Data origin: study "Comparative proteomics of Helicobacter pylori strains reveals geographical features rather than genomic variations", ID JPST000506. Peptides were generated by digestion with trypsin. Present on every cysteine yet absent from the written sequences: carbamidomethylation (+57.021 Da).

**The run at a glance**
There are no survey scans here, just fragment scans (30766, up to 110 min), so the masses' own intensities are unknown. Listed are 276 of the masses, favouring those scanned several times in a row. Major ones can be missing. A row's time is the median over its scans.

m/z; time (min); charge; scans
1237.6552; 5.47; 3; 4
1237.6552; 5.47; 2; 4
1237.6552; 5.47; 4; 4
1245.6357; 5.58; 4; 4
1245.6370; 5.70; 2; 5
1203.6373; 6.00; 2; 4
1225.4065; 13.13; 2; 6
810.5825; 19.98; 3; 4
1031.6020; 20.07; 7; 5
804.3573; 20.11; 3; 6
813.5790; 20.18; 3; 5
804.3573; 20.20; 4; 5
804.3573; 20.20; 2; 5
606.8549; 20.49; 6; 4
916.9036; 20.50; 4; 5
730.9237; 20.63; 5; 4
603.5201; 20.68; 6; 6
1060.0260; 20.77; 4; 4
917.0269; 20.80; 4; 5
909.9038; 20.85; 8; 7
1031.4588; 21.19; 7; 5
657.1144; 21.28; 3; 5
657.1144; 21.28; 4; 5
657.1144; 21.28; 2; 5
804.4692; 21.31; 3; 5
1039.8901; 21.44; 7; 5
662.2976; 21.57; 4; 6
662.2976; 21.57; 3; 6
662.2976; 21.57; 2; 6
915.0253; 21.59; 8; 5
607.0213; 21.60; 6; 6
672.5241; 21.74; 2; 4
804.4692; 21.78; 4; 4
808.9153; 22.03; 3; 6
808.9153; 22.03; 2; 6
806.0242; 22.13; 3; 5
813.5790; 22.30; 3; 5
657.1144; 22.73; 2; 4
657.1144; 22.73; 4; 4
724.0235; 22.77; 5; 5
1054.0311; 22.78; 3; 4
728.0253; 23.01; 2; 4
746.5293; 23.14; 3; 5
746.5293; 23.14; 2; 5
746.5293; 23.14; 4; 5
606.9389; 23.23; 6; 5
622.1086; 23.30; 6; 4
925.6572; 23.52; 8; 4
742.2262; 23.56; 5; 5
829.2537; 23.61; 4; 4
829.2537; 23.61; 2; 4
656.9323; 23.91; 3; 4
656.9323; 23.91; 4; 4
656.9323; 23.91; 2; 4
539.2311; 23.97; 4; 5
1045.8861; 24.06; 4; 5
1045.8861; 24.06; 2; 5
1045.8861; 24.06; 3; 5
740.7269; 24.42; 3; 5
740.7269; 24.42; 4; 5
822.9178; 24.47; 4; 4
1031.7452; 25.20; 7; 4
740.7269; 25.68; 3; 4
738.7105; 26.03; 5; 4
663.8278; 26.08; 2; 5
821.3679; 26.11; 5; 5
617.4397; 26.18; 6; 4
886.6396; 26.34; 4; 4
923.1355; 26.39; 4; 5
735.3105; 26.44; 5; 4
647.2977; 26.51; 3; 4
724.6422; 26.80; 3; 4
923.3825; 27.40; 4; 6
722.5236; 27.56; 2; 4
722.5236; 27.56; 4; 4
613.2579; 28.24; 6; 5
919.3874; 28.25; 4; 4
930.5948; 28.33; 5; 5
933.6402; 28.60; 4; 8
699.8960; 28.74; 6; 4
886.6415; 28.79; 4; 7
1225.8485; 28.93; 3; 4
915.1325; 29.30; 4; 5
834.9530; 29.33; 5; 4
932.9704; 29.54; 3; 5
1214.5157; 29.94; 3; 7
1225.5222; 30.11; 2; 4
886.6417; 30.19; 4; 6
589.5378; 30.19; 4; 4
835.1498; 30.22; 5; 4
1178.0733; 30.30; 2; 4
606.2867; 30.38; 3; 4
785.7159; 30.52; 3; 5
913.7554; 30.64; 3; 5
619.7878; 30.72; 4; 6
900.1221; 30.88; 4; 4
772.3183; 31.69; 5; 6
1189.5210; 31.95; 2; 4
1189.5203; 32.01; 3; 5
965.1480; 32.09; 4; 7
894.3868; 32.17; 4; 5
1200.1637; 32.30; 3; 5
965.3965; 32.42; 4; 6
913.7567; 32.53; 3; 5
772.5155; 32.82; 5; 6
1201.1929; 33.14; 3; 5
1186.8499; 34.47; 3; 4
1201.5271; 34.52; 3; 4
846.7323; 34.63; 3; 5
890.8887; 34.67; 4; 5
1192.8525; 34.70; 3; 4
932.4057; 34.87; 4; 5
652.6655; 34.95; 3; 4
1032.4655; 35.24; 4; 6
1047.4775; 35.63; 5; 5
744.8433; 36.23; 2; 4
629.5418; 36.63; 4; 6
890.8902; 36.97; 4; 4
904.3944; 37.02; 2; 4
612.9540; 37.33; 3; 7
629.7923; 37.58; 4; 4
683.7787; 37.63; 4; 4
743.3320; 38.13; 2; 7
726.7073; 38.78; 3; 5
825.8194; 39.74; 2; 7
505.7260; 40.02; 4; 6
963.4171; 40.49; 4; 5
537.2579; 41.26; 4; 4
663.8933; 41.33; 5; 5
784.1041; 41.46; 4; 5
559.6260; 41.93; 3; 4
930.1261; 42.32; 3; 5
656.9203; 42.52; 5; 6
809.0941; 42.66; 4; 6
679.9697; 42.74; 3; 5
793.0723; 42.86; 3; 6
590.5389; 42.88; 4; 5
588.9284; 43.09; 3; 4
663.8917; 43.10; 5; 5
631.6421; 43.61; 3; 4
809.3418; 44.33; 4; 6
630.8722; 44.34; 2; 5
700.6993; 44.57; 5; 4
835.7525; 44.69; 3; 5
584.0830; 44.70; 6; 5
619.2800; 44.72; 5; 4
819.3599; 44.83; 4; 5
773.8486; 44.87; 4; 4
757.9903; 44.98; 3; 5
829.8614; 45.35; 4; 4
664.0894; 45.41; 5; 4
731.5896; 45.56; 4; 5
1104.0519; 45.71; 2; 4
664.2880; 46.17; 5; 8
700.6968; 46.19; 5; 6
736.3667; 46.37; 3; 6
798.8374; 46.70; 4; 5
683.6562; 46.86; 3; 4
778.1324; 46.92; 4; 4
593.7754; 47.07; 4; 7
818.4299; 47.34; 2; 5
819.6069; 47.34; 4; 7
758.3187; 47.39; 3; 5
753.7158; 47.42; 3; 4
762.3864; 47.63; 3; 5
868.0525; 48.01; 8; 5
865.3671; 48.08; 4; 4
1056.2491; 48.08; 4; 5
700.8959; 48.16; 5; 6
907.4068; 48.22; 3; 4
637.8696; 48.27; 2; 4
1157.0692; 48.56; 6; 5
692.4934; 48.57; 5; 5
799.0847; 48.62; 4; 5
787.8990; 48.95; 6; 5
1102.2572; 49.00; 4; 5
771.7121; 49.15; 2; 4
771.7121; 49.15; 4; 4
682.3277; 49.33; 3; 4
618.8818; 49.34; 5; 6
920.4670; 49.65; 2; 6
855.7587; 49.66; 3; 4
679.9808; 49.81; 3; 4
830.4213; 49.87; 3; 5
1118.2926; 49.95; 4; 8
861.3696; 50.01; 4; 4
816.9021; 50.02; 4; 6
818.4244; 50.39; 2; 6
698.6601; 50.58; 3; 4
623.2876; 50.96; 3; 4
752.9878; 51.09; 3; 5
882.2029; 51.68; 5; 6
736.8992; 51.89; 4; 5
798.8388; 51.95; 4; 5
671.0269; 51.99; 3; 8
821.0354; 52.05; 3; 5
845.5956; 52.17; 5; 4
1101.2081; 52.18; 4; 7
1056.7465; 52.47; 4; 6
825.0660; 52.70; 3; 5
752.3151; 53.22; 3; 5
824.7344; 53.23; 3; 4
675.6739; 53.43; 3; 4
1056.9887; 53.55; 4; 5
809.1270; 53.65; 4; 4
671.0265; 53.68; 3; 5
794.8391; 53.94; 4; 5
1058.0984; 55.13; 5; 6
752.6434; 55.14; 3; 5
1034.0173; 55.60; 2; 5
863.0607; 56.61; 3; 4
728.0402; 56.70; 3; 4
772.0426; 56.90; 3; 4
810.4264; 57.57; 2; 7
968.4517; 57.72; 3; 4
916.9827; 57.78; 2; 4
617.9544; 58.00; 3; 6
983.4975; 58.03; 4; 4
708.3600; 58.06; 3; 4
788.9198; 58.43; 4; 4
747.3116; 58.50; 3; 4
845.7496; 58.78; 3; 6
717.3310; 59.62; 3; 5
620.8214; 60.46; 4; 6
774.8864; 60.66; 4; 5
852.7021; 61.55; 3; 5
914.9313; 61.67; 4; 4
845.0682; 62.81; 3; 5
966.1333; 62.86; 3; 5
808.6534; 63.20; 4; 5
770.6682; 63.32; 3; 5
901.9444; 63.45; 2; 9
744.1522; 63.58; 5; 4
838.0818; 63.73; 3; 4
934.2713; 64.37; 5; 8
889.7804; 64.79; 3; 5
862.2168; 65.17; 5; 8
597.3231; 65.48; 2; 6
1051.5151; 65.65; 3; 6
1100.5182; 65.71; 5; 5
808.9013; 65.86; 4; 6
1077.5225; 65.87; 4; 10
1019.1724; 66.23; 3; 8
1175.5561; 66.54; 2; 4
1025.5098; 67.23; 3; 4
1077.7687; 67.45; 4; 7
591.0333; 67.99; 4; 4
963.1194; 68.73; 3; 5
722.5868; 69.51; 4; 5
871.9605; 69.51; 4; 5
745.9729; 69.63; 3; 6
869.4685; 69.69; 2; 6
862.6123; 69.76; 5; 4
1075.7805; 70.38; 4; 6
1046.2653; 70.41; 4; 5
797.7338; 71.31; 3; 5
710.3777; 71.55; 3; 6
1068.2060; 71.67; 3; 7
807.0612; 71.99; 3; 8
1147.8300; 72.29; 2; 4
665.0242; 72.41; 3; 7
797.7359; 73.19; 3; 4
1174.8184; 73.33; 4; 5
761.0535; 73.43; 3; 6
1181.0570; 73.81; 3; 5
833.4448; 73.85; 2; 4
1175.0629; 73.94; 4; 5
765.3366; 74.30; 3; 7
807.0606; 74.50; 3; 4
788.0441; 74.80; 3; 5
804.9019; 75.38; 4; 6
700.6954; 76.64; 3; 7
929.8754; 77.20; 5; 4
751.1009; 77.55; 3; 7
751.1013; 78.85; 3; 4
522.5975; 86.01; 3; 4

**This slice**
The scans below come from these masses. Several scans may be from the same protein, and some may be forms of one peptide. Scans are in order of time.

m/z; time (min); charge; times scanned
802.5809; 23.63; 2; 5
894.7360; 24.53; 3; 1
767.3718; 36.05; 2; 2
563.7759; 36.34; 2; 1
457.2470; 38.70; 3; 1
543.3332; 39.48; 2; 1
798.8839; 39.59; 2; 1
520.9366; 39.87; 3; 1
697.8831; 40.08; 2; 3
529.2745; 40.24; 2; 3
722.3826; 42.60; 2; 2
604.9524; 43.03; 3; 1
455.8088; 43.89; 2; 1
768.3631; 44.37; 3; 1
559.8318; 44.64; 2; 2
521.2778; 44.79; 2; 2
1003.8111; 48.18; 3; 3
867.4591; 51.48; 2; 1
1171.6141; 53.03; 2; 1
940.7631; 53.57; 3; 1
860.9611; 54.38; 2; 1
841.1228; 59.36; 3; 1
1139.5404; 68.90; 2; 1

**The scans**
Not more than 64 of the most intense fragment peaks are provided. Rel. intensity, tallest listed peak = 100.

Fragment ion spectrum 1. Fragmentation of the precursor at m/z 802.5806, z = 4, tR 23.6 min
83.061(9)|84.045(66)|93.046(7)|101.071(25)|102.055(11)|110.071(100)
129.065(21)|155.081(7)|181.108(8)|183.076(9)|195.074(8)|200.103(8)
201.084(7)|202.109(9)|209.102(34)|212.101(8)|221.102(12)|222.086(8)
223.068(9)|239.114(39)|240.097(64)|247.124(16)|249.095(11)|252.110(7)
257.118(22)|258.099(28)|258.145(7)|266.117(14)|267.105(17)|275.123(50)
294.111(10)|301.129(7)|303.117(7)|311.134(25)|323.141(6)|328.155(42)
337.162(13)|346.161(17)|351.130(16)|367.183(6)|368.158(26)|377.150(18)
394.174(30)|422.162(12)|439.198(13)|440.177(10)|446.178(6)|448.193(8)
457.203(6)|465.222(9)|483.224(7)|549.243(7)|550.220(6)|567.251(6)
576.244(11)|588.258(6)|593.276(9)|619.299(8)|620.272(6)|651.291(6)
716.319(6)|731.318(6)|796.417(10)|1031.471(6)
Fragment matches: no assignments
Match: not identified

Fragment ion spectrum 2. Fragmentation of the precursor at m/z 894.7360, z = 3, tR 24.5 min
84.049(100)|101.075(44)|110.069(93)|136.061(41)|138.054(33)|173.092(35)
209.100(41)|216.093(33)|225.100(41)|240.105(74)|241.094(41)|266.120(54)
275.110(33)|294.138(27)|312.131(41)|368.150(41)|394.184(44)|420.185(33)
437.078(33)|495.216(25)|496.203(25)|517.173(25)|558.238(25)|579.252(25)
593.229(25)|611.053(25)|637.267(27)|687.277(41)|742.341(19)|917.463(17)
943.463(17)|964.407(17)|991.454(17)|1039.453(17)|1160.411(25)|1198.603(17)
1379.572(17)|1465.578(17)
Fragment matches: no assignments
Match: not identified

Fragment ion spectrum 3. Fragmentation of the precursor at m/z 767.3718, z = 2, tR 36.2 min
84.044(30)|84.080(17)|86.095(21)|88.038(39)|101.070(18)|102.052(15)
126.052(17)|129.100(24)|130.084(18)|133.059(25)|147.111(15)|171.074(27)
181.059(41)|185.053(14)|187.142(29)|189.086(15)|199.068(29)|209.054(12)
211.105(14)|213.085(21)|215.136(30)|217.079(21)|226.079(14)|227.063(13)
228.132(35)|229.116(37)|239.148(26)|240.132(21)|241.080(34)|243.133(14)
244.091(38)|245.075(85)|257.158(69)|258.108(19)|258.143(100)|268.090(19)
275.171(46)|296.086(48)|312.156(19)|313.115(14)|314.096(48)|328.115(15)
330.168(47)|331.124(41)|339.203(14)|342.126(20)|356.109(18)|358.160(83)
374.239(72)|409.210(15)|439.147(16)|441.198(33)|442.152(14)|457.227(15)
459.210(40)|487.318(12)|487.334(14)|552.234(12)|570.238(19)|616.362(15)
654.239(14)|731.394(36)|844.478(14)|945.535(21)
Fragment matches: 147.111: y1 +K | 275.171: y2 +Q | 374.239: y3 +V | 487.318: y4 +I | 616.362: y5 +E | 731.394: y6 +D | 844.478: y7 +L | 945.535: y8 +T | 217.079: b2 +ES | 129.100: y1-H2O | 130.084: y1-NH3 | 257.158: y2-H2O | 258.143: y2-NH3 | 199.068: b2-H2O | 314.096: b3-H2O | 442.152: b4-H2O | 189.086: a2 | 312.156: int TLD-H2O | 313.115: int SDQ-H2O | 330.168: int TLD | 331.124: int SDQ | 358.160: int LDE | 457.227: int DEIV | 459.210: int ETLD | 84.044: immonium E-H2O | 84.080: immonium K-NH3 | 86.095: immonium L/I | 88.038: immonium D | 101.070: immonium Q
Match: ESDQETLDEIVQK
Confidence in the match: 0.99

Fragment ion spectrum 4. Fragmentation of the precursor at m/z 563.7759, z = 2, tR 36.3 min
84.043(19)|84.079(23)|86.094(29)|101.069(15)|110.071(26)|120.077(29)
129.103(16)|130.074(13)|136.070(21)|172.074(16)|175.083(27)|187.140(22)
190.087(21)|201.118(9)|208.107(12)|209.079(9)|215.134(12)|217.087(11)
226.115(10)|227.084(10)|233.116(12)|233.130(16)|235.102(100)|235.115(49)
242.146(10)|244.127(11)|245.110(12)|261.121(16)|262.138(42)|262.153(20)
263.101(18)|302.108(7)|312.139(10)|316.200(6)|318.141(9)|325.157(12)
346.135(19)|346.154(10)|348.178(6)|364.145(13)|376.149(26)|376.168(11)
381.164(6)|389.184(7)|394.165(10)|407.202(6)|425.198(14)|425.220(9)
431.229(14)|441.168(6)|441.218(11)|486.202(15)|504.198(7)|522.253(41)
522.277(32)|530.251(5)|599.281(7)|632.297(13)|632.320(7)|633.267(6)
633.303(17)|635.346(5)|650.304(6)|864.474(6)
Fragment matches: 262.138: y2 +DK | 425.198: y3 +Y | 522.253: y4 +P | 650.304: y5 +Q | 263.101: b2 +DF | 364.145: b3 +T | 129.103: y1-H2O | 244.127: y2-H2O | 245.110: y2-NH3 | 632.297: y5-H2O | 346.135: b3-H2O | 235.102: a2 | 376.149: int PYD | 84.043: immonium Q-NH3 | 84.079: immonium K-NH3 | 86.094: immonium L/I | 101.069: immonium Q | 120.077: immonium F
Match: DFTLQPYDK
Confidence in the match: 0.99

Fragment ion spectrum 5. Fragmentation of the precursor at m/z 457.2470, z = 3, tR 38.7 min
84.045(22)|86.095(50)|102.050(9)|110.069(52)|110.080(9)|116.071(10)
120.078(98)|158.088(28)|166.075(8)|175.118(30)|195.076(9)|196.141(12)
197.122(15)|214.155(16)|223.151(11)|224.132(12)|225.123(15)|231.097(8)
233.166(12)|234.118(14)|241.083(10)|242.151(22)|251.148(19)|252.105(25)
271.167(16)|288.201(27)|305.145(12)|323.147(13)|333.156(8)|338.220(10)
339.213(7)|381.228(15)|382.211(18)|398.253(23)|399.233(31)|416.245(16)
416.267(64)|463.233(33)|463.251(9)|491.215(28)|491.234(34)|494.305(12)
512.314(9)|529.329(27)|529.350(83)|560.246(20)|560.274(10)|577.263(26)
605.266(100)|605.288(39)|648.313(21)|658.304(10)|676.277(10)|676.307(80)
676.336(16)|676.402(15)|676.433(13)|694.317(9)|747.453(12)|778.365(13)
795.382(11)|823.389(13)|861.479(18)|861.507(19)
Fragment matches: 175.118: y1 +R | 288.201: y2 +L | 416.267: y3 +Q | 529.350: y4 +L | 676.402: y5 +F | 747.453: y6 +A | 861.507: y7 +N | 694.317: b6 | 398.253: y3-H2O | 399.233: y3-NH3 | 512.314: y4-NH3 | 241.083: b2-H2O | 491.234: b4-H2O | 605.266: b5-H2O | 676.307: b6-H2O | 823.389: b7-H2O | 231.097: a2 | 214.155: int LQ-CO | 242.151: int LQ | 323.147: int HNA | 333.156: int NAF | 84.045: immonium E-H2O | 86.095: immonium L/I | 110.069: immonium H | 120.078: immonium F
Match: EELHNAFLQLR
Confidence in the match: 0.99

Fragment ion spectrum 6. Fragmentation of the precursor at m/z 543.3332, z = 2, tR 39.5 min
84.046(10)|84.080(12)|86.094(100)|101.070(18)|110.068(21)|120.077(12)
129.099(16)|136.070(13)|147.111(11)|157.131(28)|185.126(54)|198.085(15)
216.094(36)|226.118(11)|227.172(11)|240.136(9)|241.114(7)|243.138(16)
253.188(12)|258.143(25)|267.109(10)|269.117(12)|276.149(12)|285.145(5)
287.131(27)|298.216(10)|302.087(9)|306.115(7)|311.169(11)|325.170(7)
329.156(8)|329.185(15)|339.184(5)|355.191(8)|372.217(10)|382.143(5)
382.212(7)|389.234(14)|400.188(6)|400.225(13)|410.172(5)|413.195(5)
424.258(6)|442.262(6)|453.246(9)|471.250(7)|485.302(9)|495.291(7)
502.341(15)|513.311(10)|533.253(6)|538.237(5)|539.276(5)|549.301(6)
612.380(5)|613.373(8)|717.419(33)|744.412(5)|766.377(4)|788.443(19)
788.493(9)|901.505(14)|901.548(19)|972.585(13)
Fragment matches: 147.111: y1 +K | 389.234: y3 +LE | 717.419: y6 +SQL | 788.443: y7 +A | 901.548: y8 +L | 972.585: y9 +A | 185.126: b2 +IA | 298.216: b3 +L | 258.143: y2-H2O | 372.217: y3-NH3 | 485.302: y4-NH3 | 612.380: y5-H2O | 442.262: y8-H2O²⁺ | 157.131: a2 | 84.046: immonium E-H2O | 84.080: immonium K-NH3 | 86.094: immonium L/I | 101.070: immonium Q
Match: IALASQLLEK
Confidence in the match: 0.35
Other contenders: IALASQILEK (prob. 0.30); IAIASQLLEK (prob. 0.30)

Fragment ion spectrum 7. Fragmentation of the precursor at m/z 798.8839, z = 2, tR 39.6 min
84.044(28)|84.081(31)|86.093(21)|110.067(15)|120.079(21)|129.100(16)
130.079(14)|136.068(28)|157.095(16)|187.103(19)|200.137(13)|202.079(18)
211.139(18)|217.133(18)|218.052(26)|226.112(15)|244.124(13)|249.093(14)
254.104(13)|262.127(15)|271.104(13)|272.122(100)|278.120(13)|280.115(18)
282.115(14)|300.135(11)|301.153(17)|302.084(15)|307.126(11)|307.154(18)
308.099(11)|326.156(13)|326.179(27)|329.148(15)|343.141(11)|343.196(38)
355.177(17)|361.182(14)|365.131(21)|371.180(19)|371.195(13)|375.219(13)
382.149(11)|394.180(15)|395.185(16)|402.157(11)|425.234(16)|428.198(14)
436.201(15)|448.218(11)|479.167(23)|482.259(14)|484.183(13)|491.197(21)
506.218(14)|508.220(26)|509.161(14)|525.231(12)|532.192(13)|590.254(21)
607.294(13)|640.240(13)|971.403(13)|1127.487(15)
Fragment matches: 394.180: y3 +SCK | 508.220: y4 +N | 607.294: y5 +V | 971.403: y8 +GCF | 1127.487: y10 +GV | 157.095: b2 +VG | 272.122: b3 +D | 371.195: b4 +V | 491.197: y4-NH3 | 590.254: y5-NH3 | 129.100: a2 | 244.124: a3 | 343.196: a4 | 301.153: int VNS | 448.218: int FVNS | 84.081: immonium K-NH3 | 120.079: immonium F
Match: VGDVVGVGCFVNSCK
Confidence in the match: 0.99

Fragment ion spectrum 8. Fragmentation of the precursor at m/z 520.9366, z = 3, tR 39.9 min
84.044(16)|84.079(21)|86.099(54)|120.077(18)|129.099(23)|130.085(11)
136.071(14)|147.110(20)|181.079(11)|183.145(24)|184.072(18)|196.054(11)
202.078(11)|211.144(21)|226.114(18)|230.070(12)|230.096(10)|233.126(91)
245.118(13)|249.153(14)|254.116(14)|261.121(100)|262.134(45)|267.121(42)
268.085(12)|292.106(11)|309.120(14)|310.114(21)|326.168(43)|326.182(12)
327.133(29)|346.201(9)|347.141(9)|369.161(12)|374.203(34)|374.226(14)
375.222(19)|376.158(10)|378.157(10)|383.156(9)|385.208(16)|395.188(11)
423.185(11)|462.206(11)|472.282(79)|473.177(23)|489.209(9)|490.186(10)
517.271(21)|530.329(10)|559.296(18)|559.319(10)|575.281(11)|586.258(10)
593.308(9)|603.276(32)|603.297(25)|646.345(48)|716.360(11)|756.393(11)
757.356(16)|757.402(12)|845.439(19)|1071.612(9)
Fragment matches: 375.222: y3 +LDK | 472.282: y4 +P | 559.319: y5 +S | 646.345: y6 +S | 845.439: y8 +AQ | 1071.612: y10 +LL | 327.133: b3 +NDP | 490.186: b4 +Y | 603.276: b5 +L | 716.360: b6 +L | 130.085: y1-NH3 | 245.118: y2-NH3 | 756.393: y7-H2O | 309.120: b3-H2O | 586.258: b5-NH3 | 202.078: a2 | 575.281: a5 | 385.208: int SSPL | 84.044: immonium Q-NH3 | 86.099: immonium L/I
Match: NDPYLLAQSSPLDK
Confidence in the match: 0.99

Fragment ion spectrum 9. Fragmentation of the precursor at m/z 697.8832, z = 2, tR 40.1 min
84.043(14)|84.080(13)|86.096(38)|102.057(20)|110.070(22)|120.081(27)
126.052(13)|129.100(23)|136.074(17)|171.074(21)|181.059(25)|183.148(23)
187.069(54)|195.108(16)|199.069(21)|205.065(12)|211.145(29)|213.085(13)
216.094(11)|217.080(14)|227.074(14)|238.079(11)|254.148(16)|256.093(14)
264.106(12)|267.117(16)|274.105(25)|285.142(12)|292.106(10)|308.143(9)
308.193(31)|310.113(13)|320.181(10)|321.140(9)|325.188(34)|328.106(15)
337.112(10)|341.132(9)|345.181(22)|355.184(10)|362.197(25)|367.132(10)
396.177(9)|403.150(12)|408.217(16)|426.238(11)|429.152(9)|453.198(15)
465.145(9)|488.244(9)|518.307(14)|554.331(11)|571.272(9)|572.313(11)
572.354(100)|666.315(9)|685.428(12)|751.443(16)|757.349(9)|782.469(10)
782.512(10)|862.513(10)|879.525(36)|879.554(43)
Fragment matches: 362.197: y3 +NTK | 685.428: y6 +LPL | 782.469: y7 +P | 879.525: y8 +P | 217.080: b2 +ES | 403.150: b4 +EG | 129.100: y1-H2O | 345.181: y3-NH3 | 554.331: y5-H2O | 862.513: y8-NH3 | 199.069: b2-H2O | 328.106: b3-H2O | 84.043: immonium E-H2O | 84.080: immonium K-NH3 | 86.096: immonium L/I
Match: ESEGIPPLPLNTK
Confidence in the match: 0.99

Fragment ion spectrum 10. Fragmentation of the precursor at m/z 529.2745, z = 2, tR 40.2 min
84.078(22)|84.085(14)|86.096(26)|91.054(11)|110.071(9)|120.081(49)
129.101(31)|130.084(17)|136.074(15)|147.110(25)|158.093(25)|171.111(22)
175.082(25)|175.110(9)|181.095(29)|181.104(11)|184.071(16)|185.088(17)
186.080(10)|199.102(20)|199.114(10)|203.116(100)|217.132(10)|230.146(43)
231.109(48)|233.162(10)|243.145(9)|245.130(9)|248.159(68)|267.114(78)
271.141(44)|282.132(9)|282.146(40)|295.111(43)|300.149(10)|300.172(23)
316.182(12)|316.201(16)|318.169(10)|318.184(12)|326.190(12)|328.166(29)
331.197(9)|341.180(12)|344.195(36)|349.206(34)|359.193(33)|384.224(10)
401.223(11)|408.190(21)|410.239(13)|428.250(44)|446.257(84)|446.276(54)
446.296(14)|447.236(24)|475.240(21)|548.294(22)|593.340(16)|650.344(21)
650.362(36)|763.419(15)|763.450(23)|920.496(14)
Fragment matches: 593.340: y5 | 650.344: y6 +G | 763.450: y7 +L | 295.111: b2 +M[+15.9949]F | 408.190: b3 +L | 129.101: y1-H2O | 130.084: y1-NH3 | 447.236: y8-NH3²⁺ | 344.195: b3-CH4SO | 267.114: a2 | 86.096: immonium L/I | 120.081: immonium F
Match: M[+15.9949]FLGLEGFK
Confidence in the match: 0.90

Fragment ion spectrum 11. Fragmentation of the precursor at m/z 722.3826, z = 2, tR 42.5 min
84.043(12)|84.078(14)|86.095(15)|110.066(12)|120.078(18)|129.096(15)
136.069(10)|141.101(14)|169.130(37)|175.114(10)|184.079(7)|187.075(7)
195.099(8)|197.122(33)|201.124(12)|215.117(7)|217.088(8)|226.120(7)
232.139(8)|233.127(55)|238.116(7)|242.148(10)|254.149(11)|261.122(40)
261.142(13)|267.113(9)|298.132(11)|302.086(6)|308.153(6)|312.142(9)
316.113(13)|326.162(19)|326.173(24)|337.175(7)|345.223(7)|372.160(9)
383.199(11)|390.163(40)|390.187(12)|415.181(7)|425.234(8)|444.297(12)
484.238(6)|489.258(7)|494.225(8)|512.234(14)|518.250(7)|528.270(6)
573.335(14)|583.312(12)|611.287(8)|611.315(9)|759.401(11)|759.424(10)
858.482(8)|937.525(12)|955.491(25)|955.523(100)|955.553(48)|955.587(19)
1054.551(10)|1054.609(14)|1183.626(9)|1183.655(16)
Fragment matches: 232.139: y2 +GR | 345.223: y3 +L | 444.297: y4 +V | 573.335: y5 +E | 759.401: y7 +GE | 858.482: y8 +V | 955.523: y9 +P | 1054.609: y10 +V | 1183.626: y11 +E | 261.122: b2 +M[+15.9949]I | 390.163: b3 +E | 215.117: y2-NH3 | 937.525: y9-H2O | 583.312: y11-H2O²⁺ | 326.173: b3-CH4SO | 372.160: b3-H2O | 254.149: int PVG | 316.113: int GEE | 415.181: int VGEE | 512.234: int PVGEE | 86.095: immonium L/I
Match: M[+15.9949]IEVPVGEEVLGR
Confidence in the match: 0.99

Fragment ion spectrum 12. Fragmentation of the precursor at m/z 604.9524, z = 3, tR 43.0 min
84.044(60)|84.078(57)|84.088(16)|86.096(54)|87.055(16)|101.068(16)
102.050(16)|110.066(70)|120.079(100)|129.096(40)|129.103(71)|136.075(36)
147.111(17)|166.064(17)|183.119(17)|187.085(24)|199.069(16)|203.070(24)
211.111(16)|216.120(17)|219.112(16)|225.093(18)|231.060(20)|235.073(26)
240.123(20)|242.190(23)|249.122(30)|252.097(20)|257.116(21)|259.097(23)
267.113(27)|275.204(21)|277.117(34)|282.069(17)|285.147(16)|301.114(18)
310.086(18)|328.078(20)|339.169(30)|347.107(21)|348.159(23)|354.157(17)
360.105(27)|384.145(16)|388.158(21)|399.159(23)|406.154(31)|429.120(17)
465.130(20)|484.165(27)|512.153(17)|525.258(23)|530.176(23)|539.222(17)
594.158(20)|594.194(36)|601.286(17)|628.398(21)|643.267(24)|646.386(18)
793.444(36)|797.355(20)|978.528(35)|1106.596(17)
Fragment matches: 147.111: y1 +K | 275.204: y2 +K | 646.386: y5 +EEL | 793.444: y6 +F | 978.528: y8 +NA | 1106.596: y9 +Q | 235.073: b2 +M[+15.9949]S | 465.130: b4 +DD | 129.103: y1-H2O | 530.176: b5-CH4SO | 360.105: int DDE | 84.044: immonium E-H2O | 86.096: immonium L/I | 87.055: immonium N | 120.079: immonium F
Match: M[+15.9949]SDDELQNAFEELKK
Confidence in the match: 0.99

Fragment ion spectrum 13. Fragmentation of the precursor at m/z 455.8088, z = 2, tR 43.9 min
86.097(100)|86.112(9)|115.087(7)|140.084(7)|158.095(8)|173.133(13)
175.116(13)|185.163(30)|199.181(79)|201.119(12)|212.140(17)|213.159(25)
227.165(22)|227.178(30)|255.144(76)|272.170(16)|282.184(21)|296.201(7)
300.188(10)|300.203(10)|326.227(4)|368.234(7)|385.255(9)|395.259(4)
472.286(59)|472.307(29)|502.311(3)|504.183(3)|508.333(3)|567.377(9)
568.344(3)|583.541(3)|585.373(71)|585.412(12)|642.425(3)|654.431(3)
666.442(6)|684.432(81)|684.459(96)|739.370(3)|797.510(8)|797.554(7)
Fragment matches: 175.116: y1 +R | 272.170: y2 +P | 385.255: y3 +L | 472.286: y4 +S | 585.373: y5 +I | 684.432: y6 +V | 797.510: y7 +I | 227.178: b2 +LI | 158.095: y1-NH3 | 255.144: y2-NH3 | 368.234: y3-NH3 | 568.344: y5-NH3 | 666.442: y6-H2O | 199.181: a2 | 185.163: int IV-CO | 213.159: int IV | 300.188: int VIS | 86.097: immonium L/I
Match: LIVISLPR
Confidence in the match: 0.99

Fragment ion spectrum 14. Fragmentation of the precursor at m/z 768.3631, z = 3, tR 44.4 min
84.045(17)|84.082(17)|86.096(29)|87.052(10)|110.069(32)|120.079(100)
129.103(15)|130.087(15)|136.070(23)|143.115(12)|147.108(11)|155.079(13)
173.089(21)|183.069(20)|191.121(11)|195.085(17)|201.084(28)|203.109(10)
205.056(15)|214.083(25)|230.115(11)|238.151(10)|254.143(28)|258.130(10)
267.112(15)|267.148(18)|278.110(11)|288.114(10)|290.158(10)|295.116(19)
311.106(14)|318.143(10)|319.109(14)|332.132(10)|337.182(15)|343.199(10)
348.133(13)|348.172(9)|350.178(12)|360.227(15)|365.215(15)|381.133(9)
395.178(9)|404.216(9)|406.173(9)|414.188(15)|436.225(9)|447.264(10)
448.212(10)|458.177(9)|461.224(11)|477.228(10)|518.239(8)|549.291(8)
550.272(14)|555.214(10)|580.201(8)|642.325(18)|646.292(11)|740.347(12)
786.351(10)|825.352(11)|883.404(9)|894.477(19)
Fragment matches: 360.227: y3 +NVK | 447.264: y4 +S | 894.477: y8 | 201.084: b2 +EA | 129.103: y1-H2O | 130.087: y1-NH3 | 343.199: y3-NH3 | 173.089: a2 | 84.045: immonium E-H2O | 84.082: immonium K-NH3 | 86.096: immonium L/I | 110.069: immonium H | 120.079: immonium F
Match: EAFFM[+15.9949]GITACAGHGLNYSNVK
Confidence in the match: 0.60
Other contenders: something else (prob. 0.40)

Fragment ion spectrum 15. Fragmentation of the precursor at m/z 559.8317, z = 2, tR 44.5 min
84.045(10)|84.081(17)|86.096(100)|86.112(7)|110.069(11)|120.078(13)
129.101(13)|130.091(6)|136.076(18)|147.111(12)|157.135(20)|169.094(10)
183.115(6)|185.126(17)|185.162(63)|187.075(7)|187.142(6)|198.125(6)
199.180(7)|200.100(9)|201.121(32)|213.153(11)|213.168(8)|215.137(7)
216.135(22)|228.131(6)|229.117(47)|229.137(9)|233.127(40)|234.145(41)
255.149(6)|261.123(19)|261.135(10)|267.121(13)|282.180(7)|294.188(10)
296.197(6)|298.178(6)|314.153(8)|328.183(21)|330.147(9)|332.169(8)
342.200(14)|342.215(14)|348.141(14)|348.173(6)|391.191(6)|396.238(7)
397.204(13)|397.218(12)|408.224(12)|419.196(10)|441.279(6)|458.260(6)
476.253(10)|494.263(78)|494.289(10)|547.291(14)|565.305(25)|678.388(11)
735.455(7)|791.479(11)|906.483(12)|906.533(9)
Fragment matches: 147.111: y1 +K | 234.145: y2 +S | 397.204: y3 +Y | 494.263: y4 +P | 565.305: y5 +A | 678.388: y6 +L | 791.479: y7 +L | 396.238: y7²⁺ | 906.483: y8 +D | 328.183: b3 +VID | 441.279: b4 +L | 129.101: y1-H2O | 216.135: y2-H2O | 476.253: y4-H2O | 547.291: y5-H2O | 185.162: a2 | 229.117: int ID | 233.127: int PY-CO | 261.123: int PY | 282.180: int LAP | 419.196: int APYS | 84.081: immonium K-NH3 | 86.096: immonium L/I | 136.076: immonium Y
Match: VIDLLAPYSK
Confidence in the match: 0.99

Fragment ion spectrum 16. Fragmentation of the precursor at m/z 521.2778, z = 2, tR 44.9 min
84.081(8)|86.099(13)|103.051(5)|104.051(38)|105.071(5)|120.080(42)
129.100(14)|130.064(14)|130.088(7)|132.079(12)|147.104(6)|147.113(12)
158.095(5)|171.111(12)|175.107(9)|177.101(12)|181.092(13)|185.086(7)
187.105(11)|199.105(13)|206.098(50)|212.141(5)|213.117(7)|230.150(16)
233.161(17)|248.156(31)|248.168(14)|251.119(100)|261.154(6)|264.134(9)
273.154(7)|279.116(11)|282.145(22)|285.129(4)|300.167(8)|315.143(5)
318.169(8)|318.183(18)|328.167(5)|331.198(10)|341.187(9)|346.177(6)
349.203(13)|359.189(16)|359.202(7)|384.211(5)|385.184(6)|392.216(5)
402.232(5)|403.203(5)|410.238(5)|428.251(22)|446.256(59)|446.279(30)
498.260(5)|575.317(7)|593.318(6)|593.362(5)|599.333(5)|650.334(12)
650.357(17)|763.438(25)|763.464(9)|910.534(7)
Against scan 10, the neutral mass is about 15.99 Da lighter. Shared peaks include that scan's y6 and y7. Shifted by that mass: scan 10's b2 to 279.116.
Fragment matches: 147.113: y1 +K | 650.357: y6 | 763.438: y7 +L | 279.116: b2 +MF | 130.088: y1-NH3 | 575.317: y5-H2O | 251.119: a2 | 318.183: int FLG | 84.081: immonium K-NH3 | 86.099: immonium L/I | 104.051: immonium M | 120.080: immonium F
Match: MFLGLEGFK
Confidence in the match: 0.95

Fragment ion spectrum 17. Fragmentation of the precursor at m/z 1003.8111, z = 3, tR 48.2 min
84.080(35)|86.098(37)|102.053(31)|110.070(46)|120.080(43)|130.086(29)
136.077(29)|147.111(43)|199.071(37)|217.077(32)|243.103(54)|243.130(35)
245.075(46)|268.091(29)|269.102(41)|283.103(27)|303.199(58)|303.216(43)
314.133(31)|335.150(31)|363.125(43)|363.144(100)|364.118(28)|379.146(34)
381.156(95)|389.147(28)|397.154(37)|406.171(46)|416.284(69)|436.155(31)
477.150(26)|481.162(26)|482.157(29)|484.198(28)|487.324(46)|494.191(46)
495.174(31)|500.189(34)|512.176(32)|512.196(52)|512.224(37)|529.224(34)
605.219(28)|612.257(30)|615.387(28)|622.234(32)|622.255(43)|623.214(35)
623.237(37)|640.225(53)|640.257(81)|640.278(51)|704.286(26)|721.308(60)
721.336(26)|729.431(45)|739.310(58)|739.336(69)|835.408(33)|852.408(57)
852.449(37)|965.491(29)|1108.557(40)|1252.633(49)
Fragment matches: 147.111: y1 +K | 303.199: y3 +GV | 416.284: y4 +L | 487.324: y5 +A | 615.387: y6 +Q | 729.431: y7 +N | 1108.557: y10 +SEY | 1252.633: y12 +GS | 381.156: b3 +ENH | 512.196: b4 +M | 640.257: b5 +Q | 739.310: b6 +V | 852.408: b7 +L | 965.491: b8 +L | 130.086: y1-NH3 | 363.144: b3-H2O | 364.118: b3-NH3 | 494.191: b4-H2O | 495.174: b4-NH3 | 622.234: b5-H2O | 623.214: b5-NH3 | 721.308: b6-H2O | 102.053: a1 | 484.198: a4 | 612.257: a5 | 406.171: int YNQ | 84.080: immonium K-NH3 | 86.098: immonium L/I | 110.070: immonium H | 120.080: immonium F | 136.077: immonium Y
Match: ENHMQVLLEGNTDEFGSSEYNQALGVK
Confidence in the match: 0.99

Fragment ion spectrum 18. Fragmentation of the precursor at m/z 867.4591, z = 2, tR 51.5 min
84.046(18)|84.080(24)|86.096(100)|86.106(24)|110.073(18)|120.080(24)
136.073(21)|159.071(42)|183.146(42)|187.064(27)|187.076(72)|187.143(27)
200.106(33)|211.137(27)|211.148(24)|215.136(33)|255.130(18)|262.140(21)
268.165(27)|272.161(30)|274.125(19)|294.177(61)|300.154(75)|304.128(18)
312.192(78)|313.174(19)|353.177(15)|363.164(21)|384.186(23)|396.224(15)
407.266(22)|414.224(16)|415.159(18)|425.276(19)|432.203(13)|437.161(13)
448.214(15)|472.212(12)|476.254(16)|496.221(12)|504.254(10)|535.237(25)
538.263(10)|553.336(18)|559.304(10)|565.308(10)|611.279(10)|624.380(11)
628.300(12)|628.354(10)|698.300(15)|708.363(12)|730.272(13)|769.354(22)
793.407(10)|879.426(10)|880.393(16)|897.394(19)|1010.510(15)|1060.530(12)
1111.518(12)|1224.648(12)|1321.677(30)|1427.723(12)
Fragment matches: 262.140: y2 +DK | 535.237: y5 +SAD | 698.300: y6 +Y | 897.394: y8 +QA | 1111.518: y10 +TI | 1321.677: y12 +PI | 300.154: b3 +DAL | 272.161: a3 | 312.192: int PIT | 363.164: int QAY | 425.276: int IPIT | 476.254: int IQAY | 553.336: int PITIQ | 84.080: immonium K-NH3 | 86.096: immonium L/I | 136.073: immonium Y
Match: DALIPITIQAYSADDK
Confidence in the match: 0.90

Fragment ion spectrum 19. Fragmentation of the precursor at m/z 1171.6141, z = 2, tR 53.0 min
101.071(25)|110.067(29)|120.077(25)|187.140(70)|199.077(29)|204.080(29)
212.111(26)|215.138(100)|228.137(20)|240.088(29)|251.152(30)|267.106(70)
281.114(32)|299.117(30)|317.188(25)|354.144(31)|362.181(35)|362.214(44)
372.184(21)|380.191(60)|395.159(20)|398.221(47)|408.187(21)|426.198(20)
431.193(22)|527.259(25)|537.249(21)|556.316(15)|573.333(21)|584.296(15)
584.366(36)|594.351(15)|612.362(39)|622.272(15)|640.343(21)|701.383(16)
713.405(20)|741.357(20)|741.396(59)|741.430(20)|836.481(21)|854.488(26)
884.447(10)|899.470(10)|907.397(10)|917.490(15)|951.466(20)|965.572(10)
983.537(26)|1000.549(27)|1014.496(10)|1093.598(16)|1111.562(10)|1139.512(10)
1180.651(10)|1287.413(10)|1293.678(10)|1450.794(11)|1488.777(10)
Fragment matches: 573.333: y5 | 701.383: y6 +Q | 215.138: b2 +TL | 362.214: b3 +F | 612.362: b5 +IH | 741.396: b6 +E | 854.488: b7 +L | 983.537: b8 +E | 1111.562: b9 +Q | 556.316: y5-NH3 | 899.470: y8-H2O | 1014.496: y9-NH3 | 594.351: b5-H2O | 836.481: b7-H2O | 1293.678: b11-H2O | 713.405: a6 | 362.181: int IHE-H2O | 380.191: int IHE | 398.221: int FIH | 527.259: int FIHE | 101.071: immonium Q
Match: TLFIHELEQSLNSEQQNLAK
Confidence in the match: 0.90

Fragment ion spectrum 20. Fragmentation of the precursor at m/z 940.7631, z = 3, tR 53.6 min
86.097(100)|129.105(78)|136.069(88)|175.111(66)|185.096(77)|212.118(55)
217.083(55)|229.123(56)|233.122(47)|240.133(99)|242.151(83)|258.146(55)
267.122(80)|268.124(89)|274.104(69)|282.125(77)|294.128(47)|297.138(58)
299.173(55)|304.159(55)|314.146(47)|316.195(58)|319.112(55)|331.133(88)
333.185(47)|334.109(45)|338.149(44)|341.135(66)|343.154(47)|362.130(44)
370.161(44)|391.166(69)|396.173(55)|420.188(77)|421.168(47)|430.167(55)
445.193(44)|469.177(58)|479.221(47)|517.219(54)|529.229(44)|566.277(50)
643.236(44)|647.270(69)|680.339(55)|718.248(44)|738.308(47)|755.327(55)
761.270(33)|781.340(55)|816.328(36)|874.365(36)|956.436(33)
Fragment matches: no assignments
Match: no reliable match

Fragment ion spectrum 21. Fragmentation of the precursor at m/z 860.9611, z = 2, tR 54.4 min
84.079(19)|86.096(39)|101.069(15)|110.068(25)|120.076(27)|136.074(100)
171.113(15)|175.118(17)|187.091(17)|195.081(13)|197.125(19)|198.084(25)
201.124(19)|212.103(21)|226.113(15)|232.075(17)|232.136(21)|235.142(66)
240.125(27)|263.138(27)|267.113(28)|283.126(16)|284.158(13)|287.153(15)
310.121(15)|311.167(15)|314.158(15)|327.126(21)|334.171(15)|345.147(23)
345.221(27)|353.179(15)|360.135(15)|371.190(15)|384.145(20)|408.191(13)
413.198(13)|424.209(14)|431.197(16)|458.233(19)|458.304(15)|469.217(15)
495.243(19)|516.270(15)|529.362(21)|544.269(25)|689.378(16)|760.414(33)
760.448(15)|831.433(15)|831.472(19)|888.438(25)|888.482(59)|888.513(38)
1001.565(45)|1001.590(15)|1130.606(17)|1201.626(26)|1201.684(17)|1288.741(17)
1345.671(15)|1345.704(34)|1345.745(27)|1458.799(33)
Fragment matches: 175.118: y1 +R | 345.221: y3 +LG | 458.304: y4 +L | 689.378: y6 +CA | 760.414: y7 +A | 888.482: y9 +GA | 1001.565: y10 +L | 1130.606: y11 +E | 1201.626: y12 +A | 1345.704: y14 +GS | 1458.799: y15 +L | 263.138: b2 +VY | 235.142: a2 | 360.135: int GAAC | 86.096: immonium L/I | 136.074: immonium Y
Match: VYLGSAELGAACALLGR
Confidence in the match: 0.99

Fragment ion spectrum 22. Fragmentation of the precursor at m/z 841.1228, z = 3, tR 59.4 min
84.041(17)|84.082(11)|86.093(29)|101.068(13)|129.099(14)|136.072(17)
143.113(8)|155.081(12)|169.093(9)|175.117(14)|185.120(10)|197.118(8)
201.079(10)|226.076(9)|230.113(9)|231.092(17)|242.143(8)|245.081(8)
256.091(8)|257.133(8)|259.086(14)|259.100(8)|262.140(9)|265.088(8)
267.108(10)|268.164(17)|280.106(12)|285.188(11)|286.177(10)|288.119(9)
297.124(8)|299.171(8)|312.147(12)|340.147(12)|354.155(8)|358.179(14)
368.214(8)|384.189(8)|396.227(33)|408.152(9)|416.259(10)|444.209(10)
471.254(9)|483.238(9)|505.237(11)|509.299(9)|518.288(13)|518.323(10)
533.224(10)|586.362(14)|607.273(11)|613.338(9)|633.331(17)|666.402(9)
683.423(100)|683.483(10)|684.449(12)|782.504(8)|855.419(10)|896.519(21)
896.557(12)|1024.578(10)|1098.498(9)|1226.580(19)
Fragment matches: 175.117: y1 +R | 416.259: y3 +QI | 586.362: y5 +GL | 683.423: y6 +P | 896.519: y8 +NV | 1024.578: y9 +Q | 286.177: b3 +ALT | 613.338: b6 +QQA | 855.419: b8 +NQ | 666.402: y6-NH3 | 268.164: b3-H2O | 396.227: b4-H2O | 299.171: int GLQ | 471.254: int LTQQ | 86.093: immonium L/I | 101.068: immonium Q
Match: ALTQQANQSIEEALQNVPGLQIR
Confidence in the match: 0.90

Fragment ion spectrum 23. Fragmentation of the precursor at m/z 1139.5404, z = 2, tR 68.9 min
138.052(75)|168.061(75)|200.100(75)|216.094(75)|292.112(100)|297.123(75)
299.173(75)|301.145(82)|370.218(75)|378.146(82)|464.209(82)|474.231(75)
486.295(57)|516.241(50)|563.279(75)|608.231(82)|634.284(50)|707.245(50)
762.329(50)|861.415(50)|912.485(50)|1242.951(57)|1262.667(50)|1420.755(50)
Fragment matches: no assignments
Match: none found

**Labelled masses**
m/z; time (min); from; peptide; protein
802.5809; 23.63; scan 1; unlabelled; -
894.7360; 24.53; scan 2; unlabelled; -
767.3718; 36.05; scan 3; ESDQETLDEIVQK; omp22
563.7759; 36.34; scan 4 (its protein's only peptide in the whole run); DFTLQPYDK; Putative L-lactate dehydrogenase subunit YkgG (A0A238GTJ9) (rests on one peptide)
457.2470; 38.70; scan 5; EELHNAFLQLR; pdxJ
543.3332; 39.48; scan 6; IALASQLLEK (I or L uncertain); a variant or close relative of Tellurite resistance TerB family protein (A0AB36S2M9)
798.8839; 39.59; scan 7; VGDVVGVGCFVNSCK; Alcohol dehydrogenase (A0ABD4B6E0)
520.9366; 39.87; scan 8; NDPYLLAQSSPLDK; Tellurite resistance TerB family protein (A0AB36S2M9)
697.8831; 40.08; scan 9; ESEGIPPLPLNTK; a variant or close relative of acnB
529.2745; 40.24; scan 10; M[+15.9949]FLGLEGFK; dupA
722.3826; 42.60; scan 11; M[+15.9949]IEVPVGEEVLGR; atpD
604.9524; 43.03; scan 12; M[+15.9949]SDDELQNAFEELKK; secA
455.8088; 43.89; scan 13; LIVISLPR; rplE
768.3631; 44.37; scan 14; EAFFM[+15.9949]GITACAGHGLNYSNVK (uncertain); pdxJ, if the peptide is right
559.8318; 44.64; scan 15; VIDLLAPYSK; atpD
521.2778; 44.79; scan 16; MFLGLEGFK; dupA
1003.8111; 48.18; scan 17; ENHMQVLLEGNTDEFGSSEYNQALGVK; omp22
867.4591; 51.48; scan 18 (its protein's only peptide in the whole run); DALIPITIQAYSADDK; ccoG (rests on one peptide)
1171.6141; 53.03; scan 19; TLFIHELEQSLNSEQQNLAK; a variant or close relative of Tellurite resistance TerB family protein (A0AB36S2M9)
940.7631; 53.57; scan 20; unlabelled; -
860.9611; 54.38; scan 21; VYLGSAELGAACALLGR; acnB
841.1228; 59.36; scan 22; ALTQQANQSIEEALQNVPGLQIR; Ligand-gated channel (A0A518YHH2)
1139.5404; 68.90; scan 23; unlabelled; -

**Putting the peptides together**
- Scans 3 and 17: 2 peptides of Omp22 (omp22, Q9ZAW7). These scans cover residues 87-99 and 102-128 of its 179 residues.
- Scans 6, 8 and 19: 3 peptides of Tellurite resistance TerB family protein (BB468_01560, A0AB36S2M9) or of its close relatives.
- Scans 9 and 21: 2 peptides of Aconitate hydratase B (acnB, Q9ZL64) or of its close relatives.
- Scans 11 and 15: 2 peptides of ATP synthase subunit beta (atpD, P55988). These scans cover residues 80-92 and 138-147 of its 469 residues.